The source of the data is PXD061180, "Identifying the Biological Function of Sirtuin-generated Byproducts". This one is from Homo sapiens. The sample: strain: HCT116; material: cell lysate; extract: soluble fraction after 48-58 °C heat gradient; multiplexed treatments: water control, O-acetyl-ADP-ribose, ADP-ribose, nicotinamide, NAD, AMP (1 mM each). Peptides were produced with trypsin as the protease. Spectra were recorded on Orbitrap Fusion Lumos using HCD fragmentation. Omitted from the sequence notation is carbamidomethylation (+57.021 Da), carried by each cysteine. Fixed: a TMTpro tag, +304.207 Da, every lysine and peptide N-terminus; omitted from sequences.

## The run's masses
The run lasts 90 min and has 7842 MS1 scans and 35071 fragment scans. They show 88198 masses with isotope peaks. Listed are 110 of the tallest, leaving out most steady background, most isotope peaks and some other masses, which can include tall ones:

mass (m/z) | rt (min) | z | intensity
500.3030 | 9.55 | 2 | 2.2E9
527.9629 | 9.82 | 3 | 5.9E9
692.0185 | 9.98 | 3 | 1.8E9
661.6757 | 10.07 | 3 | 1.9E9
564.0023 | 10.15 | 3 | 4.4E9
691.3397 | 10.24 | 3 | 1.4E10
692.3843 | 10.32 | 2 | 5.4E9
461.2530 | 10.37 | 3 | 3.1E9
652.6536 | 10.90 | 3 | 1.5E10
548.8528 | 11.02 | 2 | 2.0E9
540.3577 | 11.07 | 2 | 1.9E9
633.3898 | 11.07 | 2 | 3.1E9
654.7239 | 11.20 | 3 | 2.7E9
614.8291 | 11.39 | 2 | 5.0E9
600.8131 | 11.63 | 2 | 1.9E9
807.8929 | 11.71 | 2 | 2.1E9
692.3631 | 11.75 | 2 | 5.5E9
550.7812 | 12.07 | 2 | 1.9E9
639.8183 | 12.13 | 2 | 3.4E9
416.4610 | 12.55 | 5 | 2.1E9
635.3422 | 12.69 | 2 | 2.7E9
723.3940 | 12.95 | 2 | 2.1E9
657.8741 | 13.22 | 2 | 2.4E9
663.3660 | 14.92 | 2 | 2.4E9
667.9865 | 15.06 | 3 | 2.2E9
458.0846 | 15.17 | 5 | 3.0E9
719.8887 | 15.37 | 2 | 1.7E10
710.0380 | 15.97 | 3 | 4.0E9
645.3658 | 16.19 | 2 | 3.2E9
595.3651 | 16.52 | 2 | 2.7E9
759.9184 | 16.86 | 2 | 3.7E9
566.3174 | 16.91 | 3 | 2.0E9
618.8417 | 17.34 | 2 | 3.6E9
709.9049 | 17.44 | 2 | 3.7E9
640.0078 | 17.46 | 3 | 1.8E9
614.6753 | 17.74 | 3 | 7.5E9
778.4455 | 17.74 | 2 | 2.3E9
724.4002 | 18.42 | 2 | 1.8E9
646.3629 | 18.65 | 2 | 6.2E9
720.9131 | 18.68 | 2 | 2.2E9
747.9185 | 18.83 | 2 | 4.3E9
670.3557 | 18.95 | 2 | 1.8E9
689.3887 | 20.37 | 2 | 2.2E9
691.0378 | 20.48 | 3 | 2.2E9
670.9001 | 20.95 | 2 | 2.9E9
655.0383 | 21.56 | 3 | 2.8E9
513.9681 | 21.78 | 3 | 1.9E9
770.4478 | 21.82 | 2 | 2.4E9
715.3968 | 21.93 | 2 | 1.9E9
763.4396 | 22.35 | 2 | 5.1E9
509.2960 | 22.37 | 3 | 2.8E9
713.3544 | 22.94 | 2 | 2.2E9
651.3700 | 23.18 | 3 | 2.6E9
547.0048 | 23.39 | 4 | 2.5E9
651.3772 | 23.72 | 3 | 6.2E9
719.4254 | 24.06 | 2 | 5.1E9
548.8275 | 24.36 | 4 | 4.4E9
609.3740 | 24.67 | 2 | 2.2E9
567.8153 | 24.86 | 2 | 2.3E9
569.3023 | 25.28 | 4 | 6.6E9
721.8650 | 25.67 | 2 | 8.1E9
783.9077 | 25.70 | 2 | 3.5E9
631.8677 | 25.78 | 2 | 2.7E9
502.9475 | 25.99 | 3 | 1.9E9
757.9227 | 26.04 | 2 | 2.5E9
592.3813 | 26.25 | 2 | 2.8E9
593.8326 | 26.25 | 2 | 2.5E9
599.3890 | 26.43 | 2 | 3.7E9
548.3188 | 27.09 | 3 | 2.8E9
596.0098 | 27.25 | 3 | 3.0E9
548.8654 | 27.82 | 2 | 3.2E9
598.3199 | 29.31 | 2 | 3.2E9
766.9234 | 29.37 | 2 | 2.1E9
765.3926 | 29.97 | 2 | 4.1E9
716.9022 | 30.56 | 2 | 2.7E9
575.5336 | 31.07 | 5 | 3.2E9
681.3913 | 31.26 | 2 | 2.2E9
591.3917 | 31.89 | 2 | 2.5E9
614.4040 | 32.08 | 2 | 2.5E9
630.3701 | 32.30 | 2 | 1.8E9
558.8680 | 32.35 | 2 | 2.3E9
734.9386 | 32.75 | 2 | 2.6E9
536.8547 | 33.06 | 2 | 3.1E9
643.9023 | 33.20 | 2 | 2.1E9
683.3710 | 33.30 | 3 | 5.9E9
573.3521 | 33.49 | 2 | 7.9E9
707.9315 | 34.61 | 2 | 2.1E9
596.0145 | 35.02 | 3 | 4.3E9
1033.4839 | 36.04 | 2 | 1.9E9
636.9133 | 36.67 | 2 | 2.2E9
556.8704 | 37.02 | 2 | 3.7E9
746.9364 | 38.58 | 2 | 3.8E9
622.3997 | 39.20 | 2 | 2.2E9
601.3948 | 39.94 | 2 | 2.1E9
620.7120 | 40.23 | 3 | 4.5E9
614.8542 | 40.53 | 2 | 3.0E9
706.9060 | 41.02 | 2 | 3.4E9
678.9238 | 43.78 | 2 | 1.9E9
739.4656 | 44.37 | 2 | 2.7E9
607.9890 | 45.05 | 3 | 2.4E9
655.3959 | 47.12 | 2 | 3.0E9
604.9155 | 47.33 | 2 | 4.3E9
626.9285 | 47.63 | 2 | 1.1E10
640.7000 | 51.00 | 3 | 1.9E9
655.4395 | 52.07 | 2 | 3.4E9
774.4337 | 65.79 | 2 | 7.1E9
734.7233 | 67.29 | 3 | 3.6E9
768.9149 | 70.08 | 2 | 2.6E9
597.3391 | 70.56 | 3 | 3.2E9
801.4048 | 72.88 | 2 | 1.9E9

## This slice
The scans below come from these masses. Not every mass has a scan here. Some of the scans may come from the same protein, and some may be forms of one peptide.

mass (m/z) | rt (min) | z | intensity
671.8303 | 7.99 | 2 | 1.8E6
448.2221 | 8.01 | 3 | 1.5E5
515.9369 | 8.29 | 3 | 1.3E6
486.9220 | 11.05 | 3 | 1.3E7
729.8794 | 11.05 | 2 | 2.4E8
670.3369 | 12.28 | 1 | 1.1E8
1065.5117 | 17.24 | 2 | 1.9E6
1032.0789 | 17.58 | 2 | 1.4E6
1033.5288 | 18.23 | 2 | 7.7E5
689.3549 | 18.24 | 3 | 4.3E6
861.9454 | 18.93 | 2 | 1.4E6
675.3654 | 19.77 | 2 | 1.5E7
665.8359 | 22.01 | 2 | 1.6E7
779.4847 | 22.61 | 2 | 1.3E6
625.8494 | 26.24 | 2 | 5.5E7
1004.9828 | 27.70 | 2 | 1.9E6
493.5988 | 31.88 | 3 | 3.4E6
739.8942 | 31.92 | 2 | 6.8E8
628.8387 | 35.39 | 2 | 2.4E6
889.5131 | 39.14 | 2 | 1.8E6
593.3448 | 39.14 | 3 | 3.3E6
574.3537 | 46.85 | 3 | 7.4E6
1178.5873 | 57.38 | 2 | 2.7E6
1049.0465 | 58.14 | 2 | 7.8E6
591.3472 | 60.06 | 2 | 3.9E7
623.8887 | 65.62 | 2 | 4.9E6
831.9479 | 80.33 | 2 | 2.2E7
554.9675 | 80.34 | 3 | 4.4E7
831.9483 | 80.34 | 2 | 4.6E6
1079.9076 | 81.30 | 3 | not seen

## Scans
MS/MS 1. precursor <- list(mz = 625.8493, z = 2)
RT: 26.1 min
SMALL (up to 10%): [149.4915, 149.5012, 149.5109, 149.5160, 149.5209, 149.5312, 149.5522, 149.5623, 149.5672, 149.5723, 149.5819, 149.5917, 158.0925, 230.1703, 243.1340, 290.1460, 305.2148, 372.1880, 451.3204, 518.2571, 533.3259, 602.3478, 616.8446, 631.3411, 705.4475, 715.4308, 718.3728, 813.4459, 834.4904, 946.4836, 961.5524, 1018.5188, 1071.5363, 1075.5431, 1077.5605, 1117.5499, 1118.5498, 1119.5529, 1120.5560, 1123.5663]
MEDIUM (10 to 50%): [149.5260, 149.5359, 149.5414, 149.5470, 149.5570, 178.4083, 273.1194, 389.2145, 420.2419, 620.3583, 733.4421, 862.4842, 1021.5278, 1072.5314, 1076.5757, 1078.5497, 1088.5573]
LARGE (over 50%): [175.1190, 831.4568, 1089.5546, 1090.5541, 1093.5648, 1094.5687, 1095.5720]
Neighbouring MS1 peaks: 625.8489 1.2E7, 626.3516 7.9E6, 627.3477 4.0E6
Top hit: DLSLEVDR
How sure: very high
Source protein: E3 ubiquitin-protein ligase UBR5 (UBR5, O95071)
Marked peaks:
y1	175.1190
y2	290.1460
y3	389.2145
y4	518.2571
y5	631.3411
y6	718.3728
y7	831.4568
b1	420.2419
b2	533.3259
b3	620.3583
b4	733.4421
b5	862.4842
b6	961.5524
b7	1076.5757
y1-NH3	158.0925
y2-NH3	273.1194
y3-NH3	372.1880
y7-H2O	813.4459
b3-H2O	602.3478
b4-H2O	715.4308
a4	705.4475
a5	834.4904
precursor-H2O 2+	616.8446
tag ion	305.2148

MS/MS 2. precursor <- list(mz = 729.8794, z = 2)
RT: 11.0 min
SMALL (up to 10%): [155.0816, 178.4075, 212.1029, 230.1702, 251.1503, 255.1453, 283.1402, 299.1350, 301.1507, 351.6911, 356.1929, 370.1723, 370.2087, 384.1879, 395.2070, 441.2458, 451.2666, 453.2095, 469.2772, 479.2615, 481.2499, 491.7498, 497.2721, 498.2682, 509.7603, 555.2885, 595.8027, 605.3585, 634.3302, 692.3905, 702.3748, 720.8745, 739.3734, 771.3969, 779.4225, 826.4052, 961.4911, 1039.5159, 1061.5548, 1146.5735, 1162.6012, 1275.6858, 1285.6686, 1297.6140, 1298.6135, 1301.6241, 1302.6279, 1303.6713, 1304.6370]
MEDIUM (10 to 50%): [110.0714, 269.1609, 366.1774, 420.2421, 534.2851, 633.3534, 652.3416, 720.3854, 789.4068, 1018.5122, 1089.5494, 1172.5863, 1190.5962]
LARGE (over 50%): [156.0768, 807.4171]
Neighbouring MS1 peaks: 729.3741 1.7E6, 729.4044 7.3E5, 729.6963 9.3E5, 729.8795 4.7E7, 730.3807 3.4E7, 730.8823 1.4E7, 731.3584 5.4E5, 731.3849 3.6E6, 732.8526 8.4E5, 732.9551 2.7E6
Top hit: DNVSSPGGATIH
How sure: very high
Source protein: Pyrroline-5-carboxylate reductase 1, mitochondrial (PYCR1, P32322)
Marked peaks:
y1	156.0768
y2	269.1609
y3	370.2087
y4	441.2458
y5	498.2682
y6	555.2885
y7	652.3416
y8	739.3734
y9	826.4052
y11	1039.5159
b1	420.2421
b2	534.2851
b3	633.3534
b4	720.3854
b5	807.4171
b7	961.4911
b8	1018.5122
b9	1089.5494
b10	1190.5962
b11	1303.6713
y2-H2O	251.1503
y7-H2O	634.3302
b4-H2O	702.3748
b5-H2O	789.4068
b10-H2O	1172.5863
b11-H2O	1285.6686
a3	605.3585
a4	692.3905
a5	779.4225
a9	1061.5548
a10	1162.6012
a11	1275.6858
precursor-H2O 2+	720.8745
int. PG	155.0816
int. PGG	212.1029
int. PGGA	283.1402
int. SPGG	299.1350
int. NVS	301.1507
int. PGGAT	384.1879
int. PGGATI	497.2721
immonium H	110.0714

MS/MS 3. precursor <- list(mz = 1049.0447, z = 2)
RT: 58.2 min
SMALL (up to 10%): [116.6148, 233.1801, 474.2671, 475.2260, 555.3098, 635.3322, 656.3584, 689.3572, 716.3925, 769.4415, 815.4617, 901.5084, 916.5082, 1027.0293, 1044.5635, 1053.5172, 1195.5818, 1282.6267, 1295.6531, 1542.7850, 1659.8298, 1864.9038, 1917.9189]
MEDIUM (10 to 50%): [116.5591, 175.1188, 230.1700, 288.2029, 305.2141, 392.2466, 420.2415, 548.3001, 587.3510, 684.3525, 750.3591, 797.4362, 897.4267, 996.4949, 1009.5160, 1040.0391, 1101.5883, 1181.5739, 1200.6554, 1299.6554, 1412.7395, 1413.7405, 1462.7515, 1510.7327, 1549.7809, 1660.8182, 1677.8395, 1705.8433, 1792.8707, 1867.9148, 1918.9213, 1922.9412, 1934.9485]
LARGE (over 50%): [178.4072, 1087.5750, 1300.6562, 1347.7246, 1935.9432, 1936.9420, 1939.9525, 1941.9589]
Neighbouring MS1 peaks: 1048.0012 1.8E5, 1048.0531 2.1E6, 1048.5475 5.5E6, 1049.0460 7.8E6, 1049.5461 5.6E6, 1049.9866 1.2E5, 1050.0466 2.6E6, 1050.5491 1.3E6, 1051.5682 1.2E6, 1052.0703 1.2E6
Top hit: DQSDFVGQTVELGELR
How sure: very high
Source protein: Cyclin-G-associated kinase (GAK, O14976)
Marked peaks:
y1	175.1188
y2	288.2029
y4	474.2671
y5	587.3510
y6	716.3925
y7	815.4617
y8	916.5082
y9	1044.5635
y10	1101.5883
y11	1200.6554
y12	1347.7246
y13	1462.7515
y14	1549.7809
y15	1677.8395
b1	420.2415
b2	548.3001
b3	635.3322
b4	750.3591
b5	897.4267
b6	996.4949
b7	1053.5172
b8	1181.5739
b9	1282.6267
b11	1510.7327
y15-H2O	1659.8298
y15-NH3	1660.8182
a1	392.2466
precursor-H2O 2+	1040.0391
tag ion	305.2141

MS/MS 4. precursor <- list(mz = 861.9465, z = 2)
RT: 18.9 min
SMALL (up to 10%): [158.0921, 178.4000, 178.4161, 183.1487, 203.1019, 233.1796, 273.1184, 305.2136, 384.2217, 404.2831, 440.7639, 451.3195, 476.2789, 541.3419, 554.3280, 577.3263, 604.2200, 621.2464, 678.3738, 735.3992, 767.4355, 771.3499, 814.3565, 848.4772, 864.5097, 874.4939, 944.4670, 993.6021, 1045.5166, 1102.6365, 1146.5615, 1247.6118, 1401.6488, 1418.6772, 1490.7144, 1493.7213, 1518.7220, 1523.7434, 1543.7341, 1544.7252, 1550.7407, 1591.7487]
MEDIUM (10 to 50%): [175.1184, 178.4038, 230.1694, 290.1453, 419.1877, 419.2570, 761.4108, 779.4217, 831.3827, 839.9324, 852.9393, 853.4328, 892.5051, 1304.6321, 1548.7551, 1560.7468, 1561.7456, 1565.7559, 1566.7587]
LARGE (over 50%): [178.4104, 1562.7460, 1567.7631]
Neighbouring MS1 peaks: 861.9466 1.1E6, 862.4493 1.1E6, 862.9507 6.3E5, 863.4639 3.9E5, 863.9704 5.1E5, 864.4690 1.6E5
Top hit: NGTTTLPISDEDR
How sure: very high
Source protein: GMP synthase [glutamine-hydrolyzing] (GMPS, P49915)
Marked peaks:
y1	175.1184
y2	290.1453
y3	419.1877
y5	621.2464
y7	831.3827
y8	944.4670
y9	1045.5166
y10	1146.5615
y11	1247.6118
y12	1304.6321
b1	419.2570
b2	476.2789
b3	577.3263
b4	678.3738
b5	779.4217
b6	892.5051
b8	1102.6365
y1-NH3	158.0921
y2-NH3	273.1184
y5-NH3	604.2200
y7-NH3	814.3565
b5-H2O	761.4108
b6-H2O	874.4939
a6	864.5097
precursor-H2O 2+	852.9393
precursor-NH3 2+	853.4328
tag ion	305.2136

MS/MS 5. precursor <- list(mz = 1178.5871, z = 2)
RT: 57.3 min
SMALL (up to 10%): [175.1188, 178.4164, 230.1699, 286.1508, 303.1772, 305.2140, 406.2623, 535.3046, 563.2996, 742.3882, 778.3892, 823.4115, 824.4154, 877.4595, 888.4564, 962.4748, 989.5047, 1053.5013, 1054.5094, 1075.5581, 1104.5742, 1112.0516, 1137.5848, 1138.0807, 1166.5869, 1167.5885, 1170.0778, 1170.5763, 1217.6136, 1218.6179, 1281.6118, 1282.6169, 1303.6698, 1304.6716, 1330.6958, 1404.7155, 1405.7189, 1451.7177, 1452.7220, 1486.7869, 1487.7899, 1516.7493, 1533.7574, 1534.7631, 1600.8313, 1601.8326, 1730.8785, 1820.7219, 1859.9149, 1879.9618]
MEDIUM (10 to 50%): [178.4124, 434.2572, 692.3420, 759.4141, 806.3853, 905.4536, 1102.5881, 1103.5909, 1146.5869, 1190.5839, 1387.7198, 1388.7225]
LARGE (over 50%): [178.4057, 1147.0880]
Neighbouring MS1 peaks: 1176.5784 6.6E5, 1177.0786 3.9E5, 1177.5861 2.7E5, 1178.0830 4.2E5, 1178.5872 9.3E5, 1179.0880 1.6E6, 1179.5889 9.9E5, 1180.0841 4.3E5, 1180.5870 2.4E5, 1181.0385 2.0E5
Top hit: EEENVGIDITEPLYM(+15.99)QR
How sure: very high
Source protein: DNA replication licensing factor MCM4 (MCM4, P33991)
Marked peaks:
y1	175.1188
y2	303.1772
y6	823.4115
y8	1053.5013
y9	1166.5869
y10	1281.6118
y12	1451.7177
b1	434.2572
b2	563.2996
b3	692.3420
b4	806.3853
b5	905.4536
b6	962.4748
b7	1075.5581
b8	1190.5839
b9	1303.6698
b10	1404.7155
b11	1533.7574
y2-NH3	286.1508
y6-CH4SO	759.4141
y7-CH4SO	888.4564
y8-CH4SO	989.5047
y9-CH4SO	1102.5881
y10-CH4SO	1217.6136
y11-CH4SO	1330.6958
y12-CH4SO	1387.7198
y13-CH4SO	1486.7869
y14-CH4SO	1600.8313
a1	406.2623
a2	535.3046
a4	778.3892
a5	877.4595
precursor-CH4SO 2+	1146.5869
precursor-NH3 2+	1170.0778
tag ion	305.2140
y6 isotope	824.4154
y8 isotope	1054.5094
y9-CH4SO isotope	1103.5909
y9 isotope	1167.5885
precursor-NH3 2+ isotope	1170.5763
y10-CH4SO isotope	1218.6179
y10 isotope	1282.6169
b9 isotope	1304.6716
y12-CH4SO isotope	1388.7225
b10 isotope	1405.7189
y13-CH4SO isotope	1487.7899
b11 isotope	1534.7631
y14-CH4SO isotope	1601.8326

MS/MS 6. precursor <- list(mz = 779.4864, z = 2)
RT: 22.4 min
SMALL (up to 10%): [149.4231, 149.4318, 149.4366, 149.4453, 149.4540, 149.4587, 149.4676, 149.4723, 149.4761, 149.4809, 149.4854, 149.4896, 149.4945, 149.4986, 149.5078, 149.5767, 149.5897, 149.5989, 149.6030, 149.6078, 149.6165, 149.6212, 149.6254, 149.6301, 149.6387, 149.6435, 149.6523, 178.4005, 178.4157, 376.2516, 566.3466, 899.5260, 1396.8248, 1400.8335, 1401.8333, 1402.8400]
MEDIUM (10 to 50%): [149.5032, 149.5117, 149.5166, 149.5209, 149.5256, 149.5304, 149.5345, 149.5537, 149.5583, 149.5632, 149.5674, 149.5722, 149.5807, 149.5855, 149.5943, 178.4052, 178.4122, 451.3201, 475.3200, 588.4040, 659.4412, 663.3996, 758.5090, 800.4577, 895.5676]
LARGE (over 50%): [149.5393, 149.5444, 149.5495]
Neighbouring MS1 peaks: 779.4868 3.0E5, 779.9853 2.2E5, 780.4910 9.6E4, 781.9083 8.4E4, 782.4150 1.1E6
Top hit: AVLAVHPDK
How sure: very high
Source protein: Cyclin-G-associated kinase (GAK, O14976)
Marked peaks:
y1	451.3201
y2	566.3466
y3	663.3996
y4	800.4577
y5	899.5260
b1	376.2516
b2	475.3200
b3	588.4040
b4	659.4412
b5	758.5090
b6	895.5676

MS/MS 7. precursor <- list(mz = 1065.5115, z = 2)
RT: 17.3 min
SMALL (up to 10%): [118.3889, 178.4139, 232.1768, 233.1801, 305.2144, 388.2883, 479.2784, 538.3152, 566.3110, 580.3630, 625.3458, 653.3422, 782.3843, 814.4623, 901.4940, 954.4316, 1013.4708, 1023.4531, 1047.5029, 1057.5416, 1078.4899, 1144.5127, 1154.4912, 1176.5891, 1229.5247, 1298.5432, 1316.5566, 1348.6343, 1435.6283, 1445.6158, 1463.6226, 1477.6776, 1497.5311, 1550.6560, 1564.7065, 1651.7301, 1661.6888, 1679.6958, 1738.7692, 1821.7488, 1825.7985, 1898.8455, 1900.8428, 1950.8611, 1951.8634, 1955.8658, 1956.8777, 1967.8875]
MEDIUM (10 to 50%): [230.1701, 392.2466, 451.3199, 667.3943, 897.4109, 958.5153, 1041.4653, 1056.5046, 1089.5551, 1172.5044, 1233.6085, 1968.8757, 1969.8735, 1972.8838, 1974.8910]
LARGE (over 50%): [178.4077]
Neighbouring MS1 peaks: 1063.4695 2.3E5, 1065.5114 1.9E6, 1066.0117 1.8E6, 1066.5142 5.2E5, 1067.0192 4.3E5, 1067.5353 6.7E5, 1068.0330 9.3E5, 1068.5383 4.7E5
Top hit: SSSSEDGSMGSFSEK
How sure: very high
Source protein: ER membrane protein complex subunit 1 (EMC1, Q8N766)
Marked peaks:
y1	451.3199
y2	580.3630
y3	667.3943
y4	814.4623
y5	901.4940
y6	958.5153
y7	1089.5551
y8	1176.5891
y9	1233.6085
y10	1348.6343
y11	1477.6776
y12	1564.7065
y13	1651.7301
y14	1738.7692
b1	392.2466
b2	479.2784
b3	566.3110
b4	653.3422
b5	782.3843
b6	897.4109
b7	954.4316
b8	1041.4653
b9	1172.5044
b10	1229.5247
b11	1316.5566
b12	1463.6226
b13	1550.6560
b14	1679.6958
b8-H2O	1023.4531
b9-H2O	1154.4912
b11-H2O	1298.5432
b12-H2O	1445.6158
b14-H2O	1661.6888
a3	538.3152
a4	625.3458
a8	1013.4708
a9	1144.5127
a12	1435.6283
precursor-H2O 2+	1056.5046
tag ion	305.2144

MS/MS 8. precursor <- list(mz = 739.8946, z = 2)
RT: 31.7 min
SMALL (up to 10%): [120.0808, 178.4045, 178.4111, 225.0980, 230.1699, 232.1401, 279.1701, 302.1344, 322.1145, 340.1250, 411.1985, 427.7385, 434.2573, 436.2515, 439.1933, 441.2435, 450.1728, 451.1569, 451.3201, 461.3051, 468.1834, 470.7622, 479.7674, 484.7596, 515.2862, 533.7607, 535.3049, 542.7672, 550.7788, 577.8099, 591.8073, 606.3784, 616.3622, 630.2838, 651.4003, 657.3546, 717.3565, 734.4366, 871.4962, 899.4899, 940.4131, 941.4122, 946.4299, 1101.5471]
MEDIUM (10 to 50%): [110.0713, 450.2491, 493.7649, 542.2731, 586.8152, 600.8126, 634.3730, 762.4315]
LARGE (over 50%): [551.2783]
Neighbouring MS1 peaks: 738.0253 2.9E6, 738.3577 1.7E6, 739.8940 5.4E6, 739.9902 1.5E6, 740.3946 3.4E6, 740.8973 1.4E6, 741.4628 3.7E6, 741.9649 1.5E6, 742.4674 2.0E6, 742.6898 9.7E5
Top hit: ETVQHSDVLF
How sure: very high
Source protein: Pyrroline-5-carboxylate reductase 1, mitochondrial (PYCR1, P32322)
Marked peaks:
y2	279.1701
y6	717.3565
b1	434.2573
b2	535.3049
b3	634.3730
b4	762.4315
b5	899.4899
b5 2+	450.2491
b6 2+	493.7649
b7	1101.5471
b7 2+	551.2783
b8 2+	600.8126
b9 2+	657.3546
b3-H2O	616.3622
b5-H2O 2+	441.2435
b6-H2O 2+	484.7596
b7-H2O 2+	542.2731
b7-NH3 2+	542.7672
b8-H2O 2+	591.8073
a3	606.3784
a4	734.4366
a5	871.4962
int. HS	225.0980
int. SDV	302.1344
int. HSD-H2O	322.1145
int. HSD	340.1250
int. HSDV	439.1933
int. QHSD	468.1834
immonium H	110.0713
immonium F	120.0808

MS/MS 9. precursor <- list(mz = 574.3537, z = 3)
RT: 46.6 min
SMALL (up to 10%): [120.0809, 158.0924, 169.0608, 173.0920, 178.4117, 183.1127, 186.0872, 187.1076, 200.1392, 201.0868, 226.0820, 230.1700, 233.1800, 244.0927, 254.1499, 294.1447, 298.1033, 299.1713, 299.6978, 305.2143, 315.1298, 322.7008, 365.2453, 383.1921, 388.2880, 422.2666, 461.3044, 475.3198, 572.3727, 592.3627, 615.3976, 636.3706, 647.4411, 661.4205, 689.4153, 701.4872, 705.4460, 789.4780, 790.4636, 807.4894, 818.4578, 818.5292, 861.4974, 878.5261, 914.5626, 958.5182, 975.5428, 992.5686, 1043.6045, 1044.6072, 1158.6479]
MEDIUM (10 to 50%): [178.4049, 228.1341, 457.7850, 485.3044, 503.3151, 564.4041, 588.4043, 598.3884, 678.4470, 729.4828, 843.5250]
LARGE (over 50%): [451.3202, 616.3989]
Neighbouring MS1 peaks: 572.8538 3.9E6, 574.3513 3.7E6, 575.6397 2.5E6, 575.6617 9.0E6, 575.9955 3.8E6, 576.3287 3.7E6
Top hit: PTIINAENLK
How sure: very high
Source protein: Protein PRRC2B (PRRC2B, Q5JSZ5)
Marked peaks:
y1	451.3202
y2	564.4041
y3	678.4470
y4	807.4894
y5	878.5261
y6	992.5686
b2	503.3151
b3	616.3989
b4	729.4828
b5	843.5250
b6	914.5626
b7	1043.6045
y3-NH3	661.4205
y4-H2O	789.4780
y4-NH3	790.4636
y5-NH3	861.4974
y6-NH3	975.5428
b2-H2O	485.3044
b3-H2O	598.3884
a2	475.3198
a3	588.4043
a4	701.4872
int. NA-CO	158.0924
int. AE-CO	173.0920
int. NA	186.0872
int. IN-CO	200.1392
int. AE	201.0868
int. EN-H2O	226.0820
int. IN	228.1341
int. EN	244.0927
int. INA	299.1713
int. NAE	315.1298
tag ion	305.2143
b7 isotope	1044.6072

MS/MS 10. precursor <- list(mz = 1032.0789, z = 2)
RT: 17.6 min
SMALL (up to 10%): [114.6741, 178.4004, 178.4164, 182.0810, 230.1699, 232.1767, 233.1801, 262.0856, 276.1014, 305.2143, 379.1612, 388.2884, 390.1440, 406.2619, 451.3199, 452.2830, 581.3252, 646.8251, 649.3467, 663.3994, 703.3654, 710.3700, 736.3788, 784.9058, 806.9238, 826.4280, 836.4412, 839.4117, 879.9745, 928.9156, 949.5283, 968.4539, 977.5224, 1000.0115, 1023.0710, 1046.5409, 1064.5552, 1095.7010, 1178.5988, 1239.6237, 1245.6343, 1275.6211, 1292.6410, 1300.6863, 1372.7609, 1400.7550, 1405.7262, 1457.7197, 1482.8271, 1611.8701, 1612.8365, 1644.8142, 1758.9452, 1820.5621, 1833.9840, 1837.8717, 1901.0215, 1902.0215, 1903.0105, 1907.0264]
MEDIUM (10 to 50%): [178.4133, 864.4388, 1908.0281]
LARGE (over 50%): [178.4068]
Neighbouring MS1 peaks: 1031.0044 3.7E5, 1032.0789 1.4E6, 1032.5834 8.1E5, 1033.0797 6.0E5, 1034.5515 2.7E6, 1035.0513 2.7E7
Top hit: FEEEEKPDK
How sure: very high
Source protein: Protein PRRC2B (PRRC2B, Q5JSZ5)
Marked peaks:
y1	451.3199
y3	663.3994
y4	1095.7010
y7	1482.8271
y8	1611.8701
b1	452.2830
b2	581.3252
b3	710.3700
b4	839.4117
b5	968.4539
b6	1400.7550
b8	1612.8365
b8 2+	806.9238
a6	1372.7609
precursor-H2O 2+	1023.0710
tag ion	305.2143

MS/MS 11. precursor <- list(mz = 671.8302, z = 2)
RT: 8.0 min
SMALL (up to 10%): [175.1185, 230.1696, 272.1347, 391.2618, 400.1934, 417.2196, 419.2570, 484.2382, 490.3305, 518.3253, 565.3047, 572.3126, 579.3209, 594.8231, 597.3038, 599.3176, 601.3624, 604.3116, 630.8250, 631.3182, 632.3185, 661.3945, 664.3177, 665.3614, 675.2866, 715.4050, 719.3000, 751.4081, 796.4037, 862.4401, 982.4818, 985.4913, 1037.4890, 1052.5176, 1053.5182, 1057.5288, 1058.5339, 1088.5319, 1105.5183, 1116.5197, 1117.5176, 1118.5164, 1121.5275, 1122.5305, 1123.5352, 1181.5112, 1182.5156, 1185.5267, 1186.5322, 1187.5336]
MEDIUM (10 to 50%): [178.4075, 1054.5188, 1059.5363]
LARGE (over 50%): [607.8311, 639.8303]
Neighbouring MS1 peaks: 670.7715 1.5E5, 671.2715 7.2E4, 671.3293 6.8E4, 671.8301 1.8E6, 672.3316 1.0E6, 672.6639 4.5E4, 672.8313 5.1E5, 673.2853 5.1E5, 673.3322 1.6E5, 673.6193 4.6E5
Top hit: NVM(+15.99)NM(+15.99)QNR
How sure: high
Source protein: E3 ubiquitin-protein ligase UBR5 (UBR5, O95071)
Marked peaks:
y1	175.1185
y3	417.2196
b1	419.2570
b2	518.3253
b3	665.3614
y2-NH3	272.1347
y3-NH3	400.1934
b3-CH4SO	601.3624
b4-CH4SO	715.4050
b5-CH4SO	862.4401
a1	391.2618
a2	490.3305
precursor-CH4SO 2+	639.8303

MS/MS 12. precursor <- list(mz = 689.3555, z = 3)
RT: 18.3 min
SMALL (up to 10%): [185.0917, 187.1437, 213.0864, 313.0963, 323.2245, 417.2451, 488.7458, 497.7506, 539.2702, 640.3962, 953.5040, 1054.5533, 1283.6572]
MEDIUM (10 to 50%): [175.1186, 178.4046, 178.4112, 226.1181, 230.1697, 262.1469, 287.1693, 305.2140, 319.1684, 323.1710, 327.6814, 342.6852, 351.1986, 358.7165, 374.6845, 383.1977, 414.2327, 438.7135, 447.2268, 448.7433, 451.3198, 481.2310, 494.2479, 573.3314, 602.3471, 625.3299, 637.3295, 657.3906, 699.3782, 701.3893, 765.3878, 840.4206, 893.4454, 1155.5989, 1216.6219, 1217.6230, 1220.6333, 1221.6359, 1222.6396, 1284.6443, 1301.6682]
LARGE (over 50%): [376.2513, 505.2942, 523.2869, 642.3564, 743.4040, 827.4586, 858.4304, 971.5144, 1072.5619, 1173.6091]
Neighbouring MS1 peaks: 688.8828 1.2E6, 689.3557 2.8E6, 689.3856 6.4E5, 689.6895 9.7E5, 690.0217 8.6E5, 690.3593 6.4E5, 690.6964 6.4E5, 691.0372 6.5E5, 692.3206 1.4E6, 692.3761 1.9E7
Top hit: AM(+15.99)NQQTTLDTPQLER
How sure: very high
Source protein: E3 ubiquitin-protein ligase UBR5 (UBR5, O95071)
Marked peaks:
y1	175.1186
y3	417.2451
y5	642.3564
y6	743.4040
y7	858.4304
y8	971.5144
y9	1072.5619
y10	1173.6091
y11	1301.6682
b1	376.2513
b2	523.2869
b3	637.3295
b4	765.3878
b5	893.4454
y5-NH3	625.3299
y7-H2O	840.4206
y8-H2O	953.5040
y9-H2O	1054.5533
y10-H2O	1155.5989
y11-H2O	1283.6572
y11-NH3	1284.6443
b3-CH4SO	573.3314
b4-CH4SO	701.3893
int. PQ	226.1181
tag ion	305.2140

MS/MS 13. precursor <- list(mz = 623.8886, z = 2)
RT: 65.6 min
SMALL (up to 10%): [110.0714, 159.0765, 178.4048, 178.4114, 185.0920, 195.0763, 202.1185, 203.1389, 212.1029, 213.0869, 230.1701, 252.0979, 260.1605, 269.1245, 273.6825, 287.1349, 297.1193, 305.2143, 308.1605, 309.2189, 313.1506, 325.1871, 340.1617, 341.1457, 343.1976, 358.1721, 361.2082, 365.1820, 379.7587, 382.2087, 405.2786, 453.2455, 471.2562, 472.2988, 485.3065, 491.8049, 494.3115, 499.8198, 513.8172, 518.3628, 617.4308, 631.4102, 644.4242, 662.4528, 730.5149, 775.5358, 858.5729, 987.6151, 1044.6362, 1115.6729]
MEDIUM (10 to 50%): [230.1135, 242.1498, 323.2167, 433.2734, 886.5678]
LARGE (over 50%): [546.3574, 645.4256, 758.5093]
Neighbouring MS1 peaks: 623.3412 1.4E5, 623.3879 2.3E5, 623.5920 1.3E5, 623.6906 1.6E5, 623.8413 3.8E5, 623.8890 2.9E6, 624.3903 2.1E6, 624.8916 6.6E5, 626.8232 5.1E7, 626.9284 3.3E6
Top hit: QLVLQTGAL
How sure: very high
Source protein: DNA replication licensing factor MCM4 (MCM4, P33991)
Marked peaks:
y2	203.1389
y3	260.1605
y4	361.2082
b1	433.2734
b2	546.3574
b3	645.4256
b4	758.5093
b5	886.5678
b6	987.6151
b7	1044.6362
b8	1115.6729
y3-H2O	242.1498
y4-H2O	343.1976
y5-H2O	471.2562
a1	405.2786
a2	518.3628
a3	617.4308
a4	730.5149
a5	858.5729
int. TG	159.0765
int. QT-CO	202.1185
int. QT-H2O	212.1029
int. QT	230.1135
int. QTG-H2O	269.1245
int. QTG	287.1349
int. QTGA	358.1721
tag ion	305.2143

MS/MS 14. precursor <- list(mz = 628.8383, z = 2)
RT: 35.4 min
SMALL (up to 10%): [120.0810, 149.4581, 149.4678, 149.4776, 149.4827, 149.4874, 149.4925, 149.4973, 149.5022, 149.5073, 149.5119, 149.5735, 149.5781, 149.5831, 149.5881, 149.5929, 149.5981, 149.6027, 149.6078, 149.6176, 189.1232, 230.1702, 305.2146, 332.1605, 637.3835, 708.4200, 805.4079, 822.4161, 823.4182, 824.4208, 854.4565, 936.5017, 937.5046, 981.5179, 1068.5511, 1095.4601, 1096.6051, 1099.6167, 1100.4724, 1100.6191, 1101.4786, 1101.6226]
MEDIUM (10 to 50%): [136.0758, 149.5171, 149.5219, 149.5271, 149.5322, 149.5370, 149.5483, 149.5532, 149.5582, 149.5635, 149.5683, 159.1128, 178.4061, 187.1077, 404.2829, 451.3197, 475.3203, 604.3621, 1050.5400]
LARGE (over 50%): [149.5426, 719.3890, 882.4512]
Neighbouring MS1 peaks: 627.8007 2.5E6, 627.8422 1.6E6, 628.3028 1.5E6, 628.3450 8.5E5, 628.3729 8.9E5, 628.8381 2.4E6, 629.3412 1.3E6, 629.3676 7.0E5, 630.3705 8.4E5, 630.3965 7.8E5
Top hit: VAEDYVSVA
How sure: very high
Source protein: Ras-related protein Rab-24 (RAB24, Q969Q5)
Marked peaks:
y2	189.1232
b1	404.2829
b2	475.3203
b3	604.3621
b4	719.3890
b5	882.4512
b6	981.5179
b7	1068.5511
b7-H2O	1050.5400
a5	854.4565
immonium Y	136.0758
tag ion	305.2146

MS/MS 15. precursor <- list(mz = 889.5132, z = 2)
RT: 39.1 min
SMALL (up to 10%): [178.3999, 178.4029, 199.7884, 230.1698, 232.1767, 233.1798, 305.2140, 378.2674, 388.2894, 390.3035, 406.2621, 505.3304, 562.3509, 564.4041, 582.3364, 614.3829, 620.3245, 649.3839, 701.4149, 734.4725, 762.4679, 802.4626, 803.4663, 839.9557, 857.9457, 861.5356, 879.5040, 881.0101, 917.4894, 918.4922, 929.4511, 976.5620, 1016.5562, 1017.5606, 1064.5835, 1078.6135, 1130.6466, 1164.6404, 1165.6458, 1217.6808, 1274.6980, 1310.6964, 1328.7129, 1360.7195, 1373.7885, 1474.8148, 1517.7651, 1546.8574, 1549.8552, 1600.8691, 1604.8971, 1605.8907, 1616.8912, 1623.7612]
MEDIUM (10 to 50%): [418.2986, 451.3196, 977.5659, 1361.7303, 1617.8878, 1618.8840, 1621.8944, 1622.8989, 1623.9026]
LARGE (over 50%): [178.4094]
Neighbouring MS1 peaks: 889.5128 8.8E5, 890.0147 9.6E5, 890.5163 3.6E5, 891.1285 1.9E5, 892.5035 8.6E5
Top hit: ISGSLVDTSYK
How sure: very high
Source protein: Nucleoporin NDC1 (NDC1, Q9BTX1)
Marked peaks:
y1	451.3196
y2	614.3829
y3	701.4149
y4	802.4626
y5	917.4894
y6	1016.5562
y10	1360.7195
b1	418.2986
b2	505.3304
b3	562.3509
b4	649.3839
b5	762.4679
b6	861.5356
b7	976.5620
b9	1164.6404
a1	390.3035
a5	734.4725
tag ion	305.2140
y5 isotope	918.4922
y6 isotope	1017.5606
b9 isotope	1165.6458

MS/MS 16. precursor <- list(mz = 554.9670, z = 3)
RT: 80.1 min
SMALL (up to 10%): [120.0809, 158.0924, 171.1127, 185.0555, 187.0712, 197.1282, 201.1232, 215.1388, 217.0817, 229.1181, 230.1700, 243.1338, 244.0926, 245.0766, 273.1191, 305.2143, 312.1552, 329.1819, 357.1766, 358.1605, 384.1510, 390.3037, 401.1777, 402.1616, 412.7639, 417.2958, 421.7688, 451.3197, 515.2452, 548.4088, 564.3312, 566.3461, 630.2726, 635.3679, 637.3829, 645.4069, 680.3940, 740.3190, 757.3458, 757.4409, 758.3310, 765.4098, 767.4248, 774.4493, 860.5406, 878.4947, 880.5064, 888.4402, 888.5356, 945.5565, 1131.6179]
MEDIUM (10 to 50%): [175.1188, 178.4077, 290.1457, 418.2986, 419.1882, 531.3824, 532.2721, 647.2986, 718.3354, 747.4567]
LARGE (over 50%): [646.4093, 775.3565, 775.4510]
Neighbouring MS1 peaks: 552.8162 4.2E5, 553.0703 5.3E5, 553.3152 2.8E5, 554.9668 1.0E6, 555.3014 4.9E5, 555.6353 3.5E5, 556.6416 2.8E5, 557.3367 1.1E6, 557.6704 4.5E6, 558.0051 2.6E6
Top hit: ILDEIGADIEDR
How sure: very high
Source protein: Pyrroline-5-carboxylate reductase 1, mitochondrial (PYCR1, P32322)
Marked peaks:
y1	175.1188
y2	290.1457
y3	419.1882
y4	532.2721
y5	647.2986
y6	718.3354
y7	775.3565
y8	888.4402
b1	418.2986
b2	531.3824
b3	646.4093
b4	775.4510
b5	888.5356
b6	945.5565
b8	1131.6179
y1-NH3	158.0924
y2-NH3	273.1191
y3-H2O	401.1777
y3-NH3	402.1616
y4-NH3	515.2452
y5-NH3	630.2726
y7-H2O	757.3458
y7-NH3	758.3310
b4-H2O	757.4409
a1	390.3037
a4	747.4567
a5	860.5406
int. IG	171.1127
int. AD	187.0712
int. LD-CO	201.1232
int. EI-CO	215.1388
int. DE-CO	217.0817
int. LD	229.1181
int. EI	243.1338
int. GAD	244.0926
int. DE	245.0766
int. IGAD	357.1766
int. LDE	358.1605
tag ion	305.2143

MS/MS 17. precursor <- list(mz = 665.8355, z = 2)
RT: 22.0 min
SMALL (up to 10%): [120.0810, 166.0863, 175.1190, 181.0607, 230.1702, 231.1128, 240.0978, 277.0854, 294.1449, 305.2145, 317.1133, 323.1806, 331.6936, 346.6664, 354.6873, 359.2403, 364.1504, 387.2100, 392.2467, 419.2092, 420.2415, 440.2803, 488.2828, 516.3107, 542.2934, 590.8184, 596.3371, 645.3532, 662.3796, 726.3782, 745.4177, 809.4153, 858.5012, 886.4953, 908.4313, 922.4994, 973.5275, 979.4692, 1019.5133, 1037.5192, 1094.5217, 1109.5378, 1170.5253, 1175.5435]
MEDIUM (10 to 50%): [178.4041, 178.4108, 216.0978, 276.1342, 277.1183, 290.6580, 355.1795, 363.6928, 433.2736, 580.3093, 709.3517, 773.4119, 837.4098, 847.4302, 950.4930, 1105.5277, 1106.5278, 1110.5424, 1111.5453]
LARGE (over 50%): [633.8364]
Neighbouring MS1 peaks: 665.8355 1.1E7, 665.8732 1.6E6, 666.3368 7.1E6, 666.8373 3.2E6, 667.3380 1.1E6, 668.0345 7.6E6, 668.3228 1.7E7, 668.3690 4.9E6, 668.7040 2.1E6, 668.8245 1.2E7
Top hit: DM(+15.99)FEEALR
How sure: high
Source protein: DNA replication licensing factor MCM4 (MCM4, P33991)
Marked peaks:
y1	175.1190
y3	359.2403
y4	488.2828
b1	420.2415
y7-CH4SO	847.4302
b5-CH4SO	908.4313
b6-CH4SO	979.4692
a1	392.2467
precursor-CH4SO 2+	633.8364
immonium F	120.0810
tag ion	305.2145

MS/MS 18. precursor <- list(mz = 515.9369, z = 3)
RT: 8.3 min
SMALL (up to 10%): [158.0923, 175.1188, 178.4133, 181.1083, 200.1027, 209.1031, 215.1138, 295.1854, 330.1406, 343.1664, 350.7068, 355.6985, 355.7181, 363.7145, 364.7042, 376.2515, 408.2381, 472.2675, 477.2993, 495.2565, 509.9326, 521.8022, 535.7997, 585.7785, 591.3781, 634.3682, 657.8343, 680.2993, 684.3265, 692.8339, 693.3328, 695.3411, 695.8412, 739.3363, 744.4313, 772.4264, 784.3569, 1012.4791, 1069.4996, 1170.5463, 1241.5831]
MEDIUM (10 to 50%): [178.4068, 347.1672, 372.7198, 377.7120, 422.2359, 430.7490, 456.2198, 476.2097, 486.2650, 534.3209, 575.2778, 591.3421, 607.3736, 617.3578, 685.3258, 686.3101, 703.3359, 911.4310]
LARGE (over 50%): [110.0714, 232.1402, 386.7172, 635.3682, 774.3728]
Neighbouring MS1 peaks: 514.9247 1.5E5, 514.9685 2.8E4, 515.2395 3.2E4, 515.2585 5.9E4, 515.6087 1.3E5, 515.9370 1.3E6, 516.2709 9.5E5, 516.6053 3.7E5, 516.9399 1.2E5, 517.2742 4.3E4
Top hit: ATGTHAQVEDGR
How sure: very high
Source protein: Pyrroline-5-carboxylate reductase 1, mitochondrial (PYCR1, P32322)
Marked peaks:
y1	175.1188
y2	232.1402
y3	347.1672
y4	476.2097
y5	575.2778
y6	703.3359
y7	774.3728
y8	911.4310
y8 2+	456.2198
y9	1012.4791
y10	1069.4996
y11	1170.5463
y11 2+	585.7785
b1	376.2515
b2	477.2993
b3	534.3209
b4	635.3682
b5	772.4264
b5 2+	386.7172
b6 2+	422.2359
b7 2+	486.2650
b8 2+	535.7997
b10 2+	657.8343
y1-NH3	158.0923
y2-NH3	215.1138
y3-NH3	330.1406
y6-H2O	685.3258
y6-NH3	686.3101
y6-H2O 2+	343.1664
b4-H2O	617.3578
b5-H2O 2+	377.7120
a4	607.3736
a5	744.4313
precursor-H2O 3+	509.9326
int. HA-CO	181.1083
int. AQ	200.1027
int. HA	209.1031
immonium H	110.0714

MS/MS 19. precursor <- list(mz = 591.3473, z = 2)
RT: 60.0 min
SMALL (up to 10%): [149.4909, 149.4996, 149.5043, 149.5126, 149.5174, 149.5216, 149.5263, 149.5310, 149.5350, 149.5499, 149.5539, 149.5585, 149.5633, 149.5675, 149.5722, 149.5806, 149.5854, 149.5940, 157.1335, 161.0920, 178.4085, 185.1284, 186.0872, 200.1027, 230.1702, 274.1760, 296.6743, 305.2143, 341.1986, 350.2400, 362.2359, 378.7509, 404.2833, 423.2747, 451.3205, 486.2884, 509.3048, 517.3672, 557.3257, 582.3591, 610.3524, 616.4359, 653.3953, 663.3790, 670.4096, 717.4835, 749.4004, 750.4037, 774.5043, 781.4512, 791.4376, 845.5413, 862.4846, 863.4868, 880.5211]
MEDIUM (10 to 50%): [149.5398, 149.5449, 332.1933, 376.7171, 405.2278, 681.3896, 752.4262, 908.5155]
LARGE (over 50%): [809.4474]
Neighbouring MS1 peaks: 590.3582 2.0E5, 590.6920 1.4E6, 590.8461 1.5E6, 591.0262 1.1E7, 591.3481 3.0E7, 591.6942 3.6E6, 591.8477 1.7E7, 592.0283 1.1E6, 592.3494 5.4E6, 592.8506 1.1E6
Top hit: GFTAAGVLAA
How sure: very high
Source protein: Pyrroline-5-carboxylate reductase 1, mitochondrial (PYCR1, P32322)
Marked peaks:
y2	161.0920
y3	274.1760
b1	362.2359
b2	509.3048
b3	610.3524
b4	681.3896
b5	752.4262
b6	809.4474
b7	908.5155
b4-H2O	663.3790
b6-H2O	791.4376
a3	582.3591
a4	653.3953
a6	781.4512
a7	880.5211
int. LA-CO	157.1335
int. LA	185.1284
int. AAG	200.1027
tag ion	305.2143

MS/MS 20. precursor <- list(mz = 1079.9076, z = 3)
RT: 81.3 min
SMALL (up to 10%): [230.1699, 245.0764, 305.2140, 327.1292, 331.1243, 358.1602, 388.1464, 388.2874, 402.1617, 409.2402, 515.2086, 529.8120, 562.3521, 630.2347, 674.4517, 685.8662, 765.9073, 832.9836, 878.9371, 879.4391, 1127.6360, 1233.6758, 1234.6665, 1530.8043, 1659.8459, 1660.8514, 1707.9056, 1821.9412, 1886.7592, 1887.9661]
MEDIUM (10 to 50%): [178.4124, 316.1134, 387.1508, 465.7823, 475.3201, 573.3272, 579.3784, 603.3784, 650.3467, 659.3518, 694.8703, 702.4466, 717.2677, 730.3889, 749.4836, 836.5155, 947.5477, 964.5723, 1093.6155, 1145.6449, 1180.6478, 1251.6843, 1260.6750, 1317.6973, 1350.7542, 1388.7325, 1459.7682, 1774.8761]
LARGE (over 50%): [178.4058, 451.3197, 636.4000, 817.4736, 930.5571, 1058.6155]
Top hit: GLQVDLQSDGAAAEDIVASEQSLGQK
How sure: very high
Source protein: DNA replication licensing factor MCM4 (MCM4, P33991)
Marked peaks:
y1	451.3197
y2	579.3784
y3	636.4000
y4	749.4836
y5	836.5155
y6	964.5723
y7	1093.6155
y8	1180.6478
y9	1251.6843
y10	1350.7542
y13	1707.9056
b2	475.3201
b3	603.3784
b4	702.4466
b5	817.4736
b6	930.5571
b7	1058.6155
b8	1145.6449
b9	1260.6750
b10	1317.6973
b11	1388.7325
b12	1459.7682
b13	1530.8043
b14	1659.8459
b15	1774.8761
b16	1887.9661
y2-NH3	562.3521
y6-NH3	947.5477
y9-H2O	1233.6758
y9-NH3	1234.6665
b8-H2O	1127.6360
a4	674.4517
int. ED	245.0764
int. AED	316.1134
int. QSD	331.1243
int. EDI	358.1602
int. AAED	387.1508
int. QSDG	388.1464
tag ion	305.2140
b14 isotope	1660.8514

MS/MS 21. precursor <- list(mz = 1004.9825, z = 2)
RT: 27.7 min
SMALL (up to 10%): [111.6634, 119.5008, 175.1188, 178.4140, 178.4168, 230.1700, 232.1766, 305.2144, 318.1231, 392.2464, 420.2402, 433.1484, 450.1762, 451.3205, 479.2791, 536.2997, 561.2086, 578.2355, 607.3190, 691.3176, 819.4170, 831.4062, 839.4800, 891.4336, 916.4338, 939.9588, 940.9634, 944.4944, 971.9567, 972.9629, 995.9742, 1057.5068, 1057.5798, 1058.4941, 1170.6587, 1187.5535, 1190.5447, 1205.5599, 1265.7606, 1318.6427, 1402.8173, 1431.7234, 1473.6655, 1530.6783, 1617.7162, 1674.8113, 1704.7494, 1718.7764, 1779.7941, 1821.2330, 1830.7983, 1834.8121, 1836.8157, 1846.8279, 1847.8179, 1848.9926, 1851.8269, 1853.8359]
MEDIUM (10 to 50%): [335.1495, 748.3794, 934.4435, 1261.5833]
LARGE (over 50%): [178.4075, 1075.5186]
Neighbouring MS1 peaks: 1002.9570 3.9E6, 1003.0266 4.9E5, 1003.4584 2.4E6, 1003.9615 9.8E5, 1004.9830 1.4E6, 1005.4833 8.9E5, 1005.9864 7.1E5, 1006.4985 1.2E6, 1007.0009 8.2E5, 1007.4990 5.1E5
Top hit: SSGPDADPSSLLQDCR
How sure: very high
Source protein: E3 ubiquitin-protein ligase UBR5 (UBR5, O95071)
Marked peaks:
y1	175.1188
y2	335.1495
y3	450.1762
y4	578.2355
y5	691.3176
y7	891.4336
y9	1075.5186
y10	1190.5447
y11	1261.5833
y13	1473.6655
y14	1530.6783
y15	1617.7162
b1	392.2464
b2	479.2791
b3	536.2997
b5	748.3794
b6	819.4170
b7	934.4435
b10	1205.5599
b11	1318.6427
b12	1431.7234
b14	1674.8113
y2-NH3	318.1231
y3-NH3	433.1484
y4-NH3	561.2086
y9-H2O	1057.5068
y9-NH3	1058.4941
b7-H2O	916.4338
b10-H2O	1187.5535
precursor-H2O 2+	995.9742
tag ion	305.2144

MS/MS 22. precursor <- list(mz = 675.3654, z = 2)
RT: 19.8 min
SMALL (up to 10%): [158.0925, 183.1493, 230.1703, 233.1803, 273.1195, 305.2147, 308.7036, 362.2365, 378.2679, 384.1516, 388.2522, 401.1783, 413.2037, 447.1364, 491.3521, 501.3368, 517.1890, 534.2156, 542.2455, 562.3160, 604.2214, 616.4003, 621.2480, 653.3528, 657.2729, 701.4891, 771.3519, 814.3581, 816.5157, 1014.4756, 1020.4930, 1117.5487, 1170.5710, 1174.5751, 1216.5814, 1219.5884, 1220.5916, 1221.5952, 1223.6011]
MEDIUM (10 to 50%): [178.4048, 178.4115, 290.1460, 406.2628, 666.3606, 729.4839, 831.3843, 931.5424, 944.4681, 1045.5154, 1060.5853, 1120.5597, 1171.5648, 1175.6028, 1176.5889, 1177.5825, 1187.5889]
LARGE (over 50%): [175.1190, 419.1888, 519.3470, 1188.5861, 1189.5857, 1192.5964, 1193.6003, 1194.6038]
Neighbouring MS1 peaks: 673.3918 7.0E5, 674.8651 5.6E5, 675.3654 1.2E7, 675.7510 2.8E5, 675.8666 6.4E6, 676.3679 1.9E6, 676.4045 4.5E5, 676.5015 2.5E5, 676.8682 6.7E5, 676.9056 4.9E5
Relative to scan 4, this peptide measures about 373.16 Da lighter. Shared peaks include that scan's y1, y2, y3, y5, y7 and y8. Moved by the same mass: scan 4's b5 to 406.2628 (b1 here), b6 to 519.3470 (b2 here), b8 to 729.4839 (b4 here).
Top hit: TLPISDEDR
How sure: very high
Source protein: GMP synthase [glutamine-hydrolyzing] (GMPS, P49915)
Marked peaks:
y1	175.1190
y2	290.1460
y3	419.1888
y4	534.2156
y5	621.2480
y7	831.3843
y8	944.4681
b1	406.2628
b2	519.3470
b3	616.4003
b4	729.4839
b5	816.5157
b6	931.5424
b7	1060.5853
b8	1175.6028
y1-NH3	158.0925
y2-NH3	273.1195
y3-H2O	401.1783
y4-NH3	517.1890
y5-NH3	604.2214
y7-NH3	814.3581
b2-H2O	501.3368
a1	378.2679
a2	491.3521
a4	701.4891
precursor-H2O 2+	666.3606
int. PISD	413.2037
int. SDED	447.1364
int. PISDE	542.2455
int. PISDED	657.2729
tag ion	305.2147

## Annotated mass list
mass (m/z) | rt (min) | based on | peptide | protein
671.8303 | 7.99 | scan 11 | NVM(+15.99)NM(+15.99)QNR | UBR5
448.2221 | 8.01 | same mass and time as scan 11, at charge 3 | NVM(+15.99)NM(+15.99)QNR | UBR5
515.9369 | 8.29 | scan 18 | ATGTHAQVEDGR | PYCR1
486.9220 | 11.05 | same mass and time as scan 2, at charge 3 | DNVSSPGGATIH | PYCR1
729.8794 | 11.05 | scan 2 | DNVSSPGGATIH | PYCR1
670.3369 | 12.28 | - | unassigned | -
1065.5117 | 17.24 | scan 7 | SSSSEDGSMGSFSEK | EMC1
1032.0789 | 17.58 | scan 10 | FEEEEKPDK | PRRC2B
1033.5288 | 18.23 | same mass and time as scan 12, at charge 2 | AM(+15.99)NQQTTLDTPQLER | UBR5
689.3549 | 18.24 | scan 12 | AM(+15.99)NQQTTLDTPQLER | UBR5
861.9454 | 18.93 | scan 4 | NGTTTLPISDEDR | GMPS
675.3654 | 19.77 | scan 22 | TLPISDEDR | GMPS
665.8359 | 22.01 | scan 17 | DM(+15.99)FEEALR | MCM4
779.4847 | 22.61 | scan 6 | AVLAVHPDK | GAK
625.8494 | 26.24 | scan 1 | DLSLEVDR | UBR5
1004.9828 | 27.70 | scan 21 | SSGPDADPSSLLQDCR | UBR5
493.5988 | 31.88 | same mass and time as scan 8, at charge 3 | ETVQHSDVLF | PYCR1
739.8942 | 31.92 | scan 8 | ETVQHSDVLF | PYCR1
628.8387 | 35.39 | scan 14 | VAEDYVSVA | RAB24
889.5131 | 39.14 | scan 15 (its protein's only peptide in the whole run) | ISGSLVDTSYK | NDC1 (rests on one peptide)
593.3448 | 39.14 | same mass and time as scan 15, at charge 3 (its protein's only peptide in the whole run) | ISGSLVDTSYK | NDC1 (rests on one peptide)
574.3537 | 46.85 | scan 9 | PTIINAENLK | PRRC2B
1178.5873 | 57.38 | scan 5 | EEENVGIDITEPLYM(+15.99)QR | MCM4
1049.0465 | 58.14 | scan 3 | DQSDFVGQTVELGELR | GAK
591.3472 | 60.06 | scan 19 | GFTAAGVLAA | PYCR1
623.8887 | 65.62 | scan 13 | QLVLQTGAL | MCM4
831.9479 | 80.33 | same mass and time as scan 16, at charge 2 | ILDEIGADIEDR | PYCR1
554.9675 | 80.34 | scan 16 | ILDEIGADIEDR | PYCR1
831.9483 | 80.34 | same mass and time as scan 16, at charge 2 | ILDEIGADIEDR | PYCR1
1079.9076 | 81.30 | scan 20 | GLQVDLQSDGAAAEDIVASEQSLGQK | MCM4

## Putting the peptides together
- Scans 1, 11, 12 and 21: 4 peptides of E3 ubiquitin-protein ligase UBR5 (UBR5, O95071). These scans cover residues 694-709, 1960-1974, 2110-2117 and 2239-2246 of its 2799 residues.
- Scans 2, 8, 16, 18 and 19: 5 peptides of Pyrroline-5-carboxylate reductase 1, mitochondrial (PYCR1, P32322). These scans cover residues 18-27, 58-67, 78-89, 136-147 and 229-240 of its 319 residues.
- Scans 3 and 6: 2 peptides of Cyclin-G-associated kinase (GAK, O14976). These scans cover residues 24-39 and 1270-1278 of its 1311 residues.
- Scans 4 and 22: 2 peptides of GMP synthase [glutamine-hydrolyzing] (GMPS, P49915). These scans cover residues 305-317 of its 693 residues.
- Scans 5, 13, 17 and 20: 4 peptides of DNA replication licensing factor MCM4 (MCM4, P33991). These scans cover residues 124-149, 180-196, 555-563 and 838-845 of its 863 residues.
- Scans 9 and 10: 2 peptides of Protein PRRC2B (PRRC2B, Q5JSZ5). These scans cover residues 350-359 and 1020-1028 of its 2229 residues.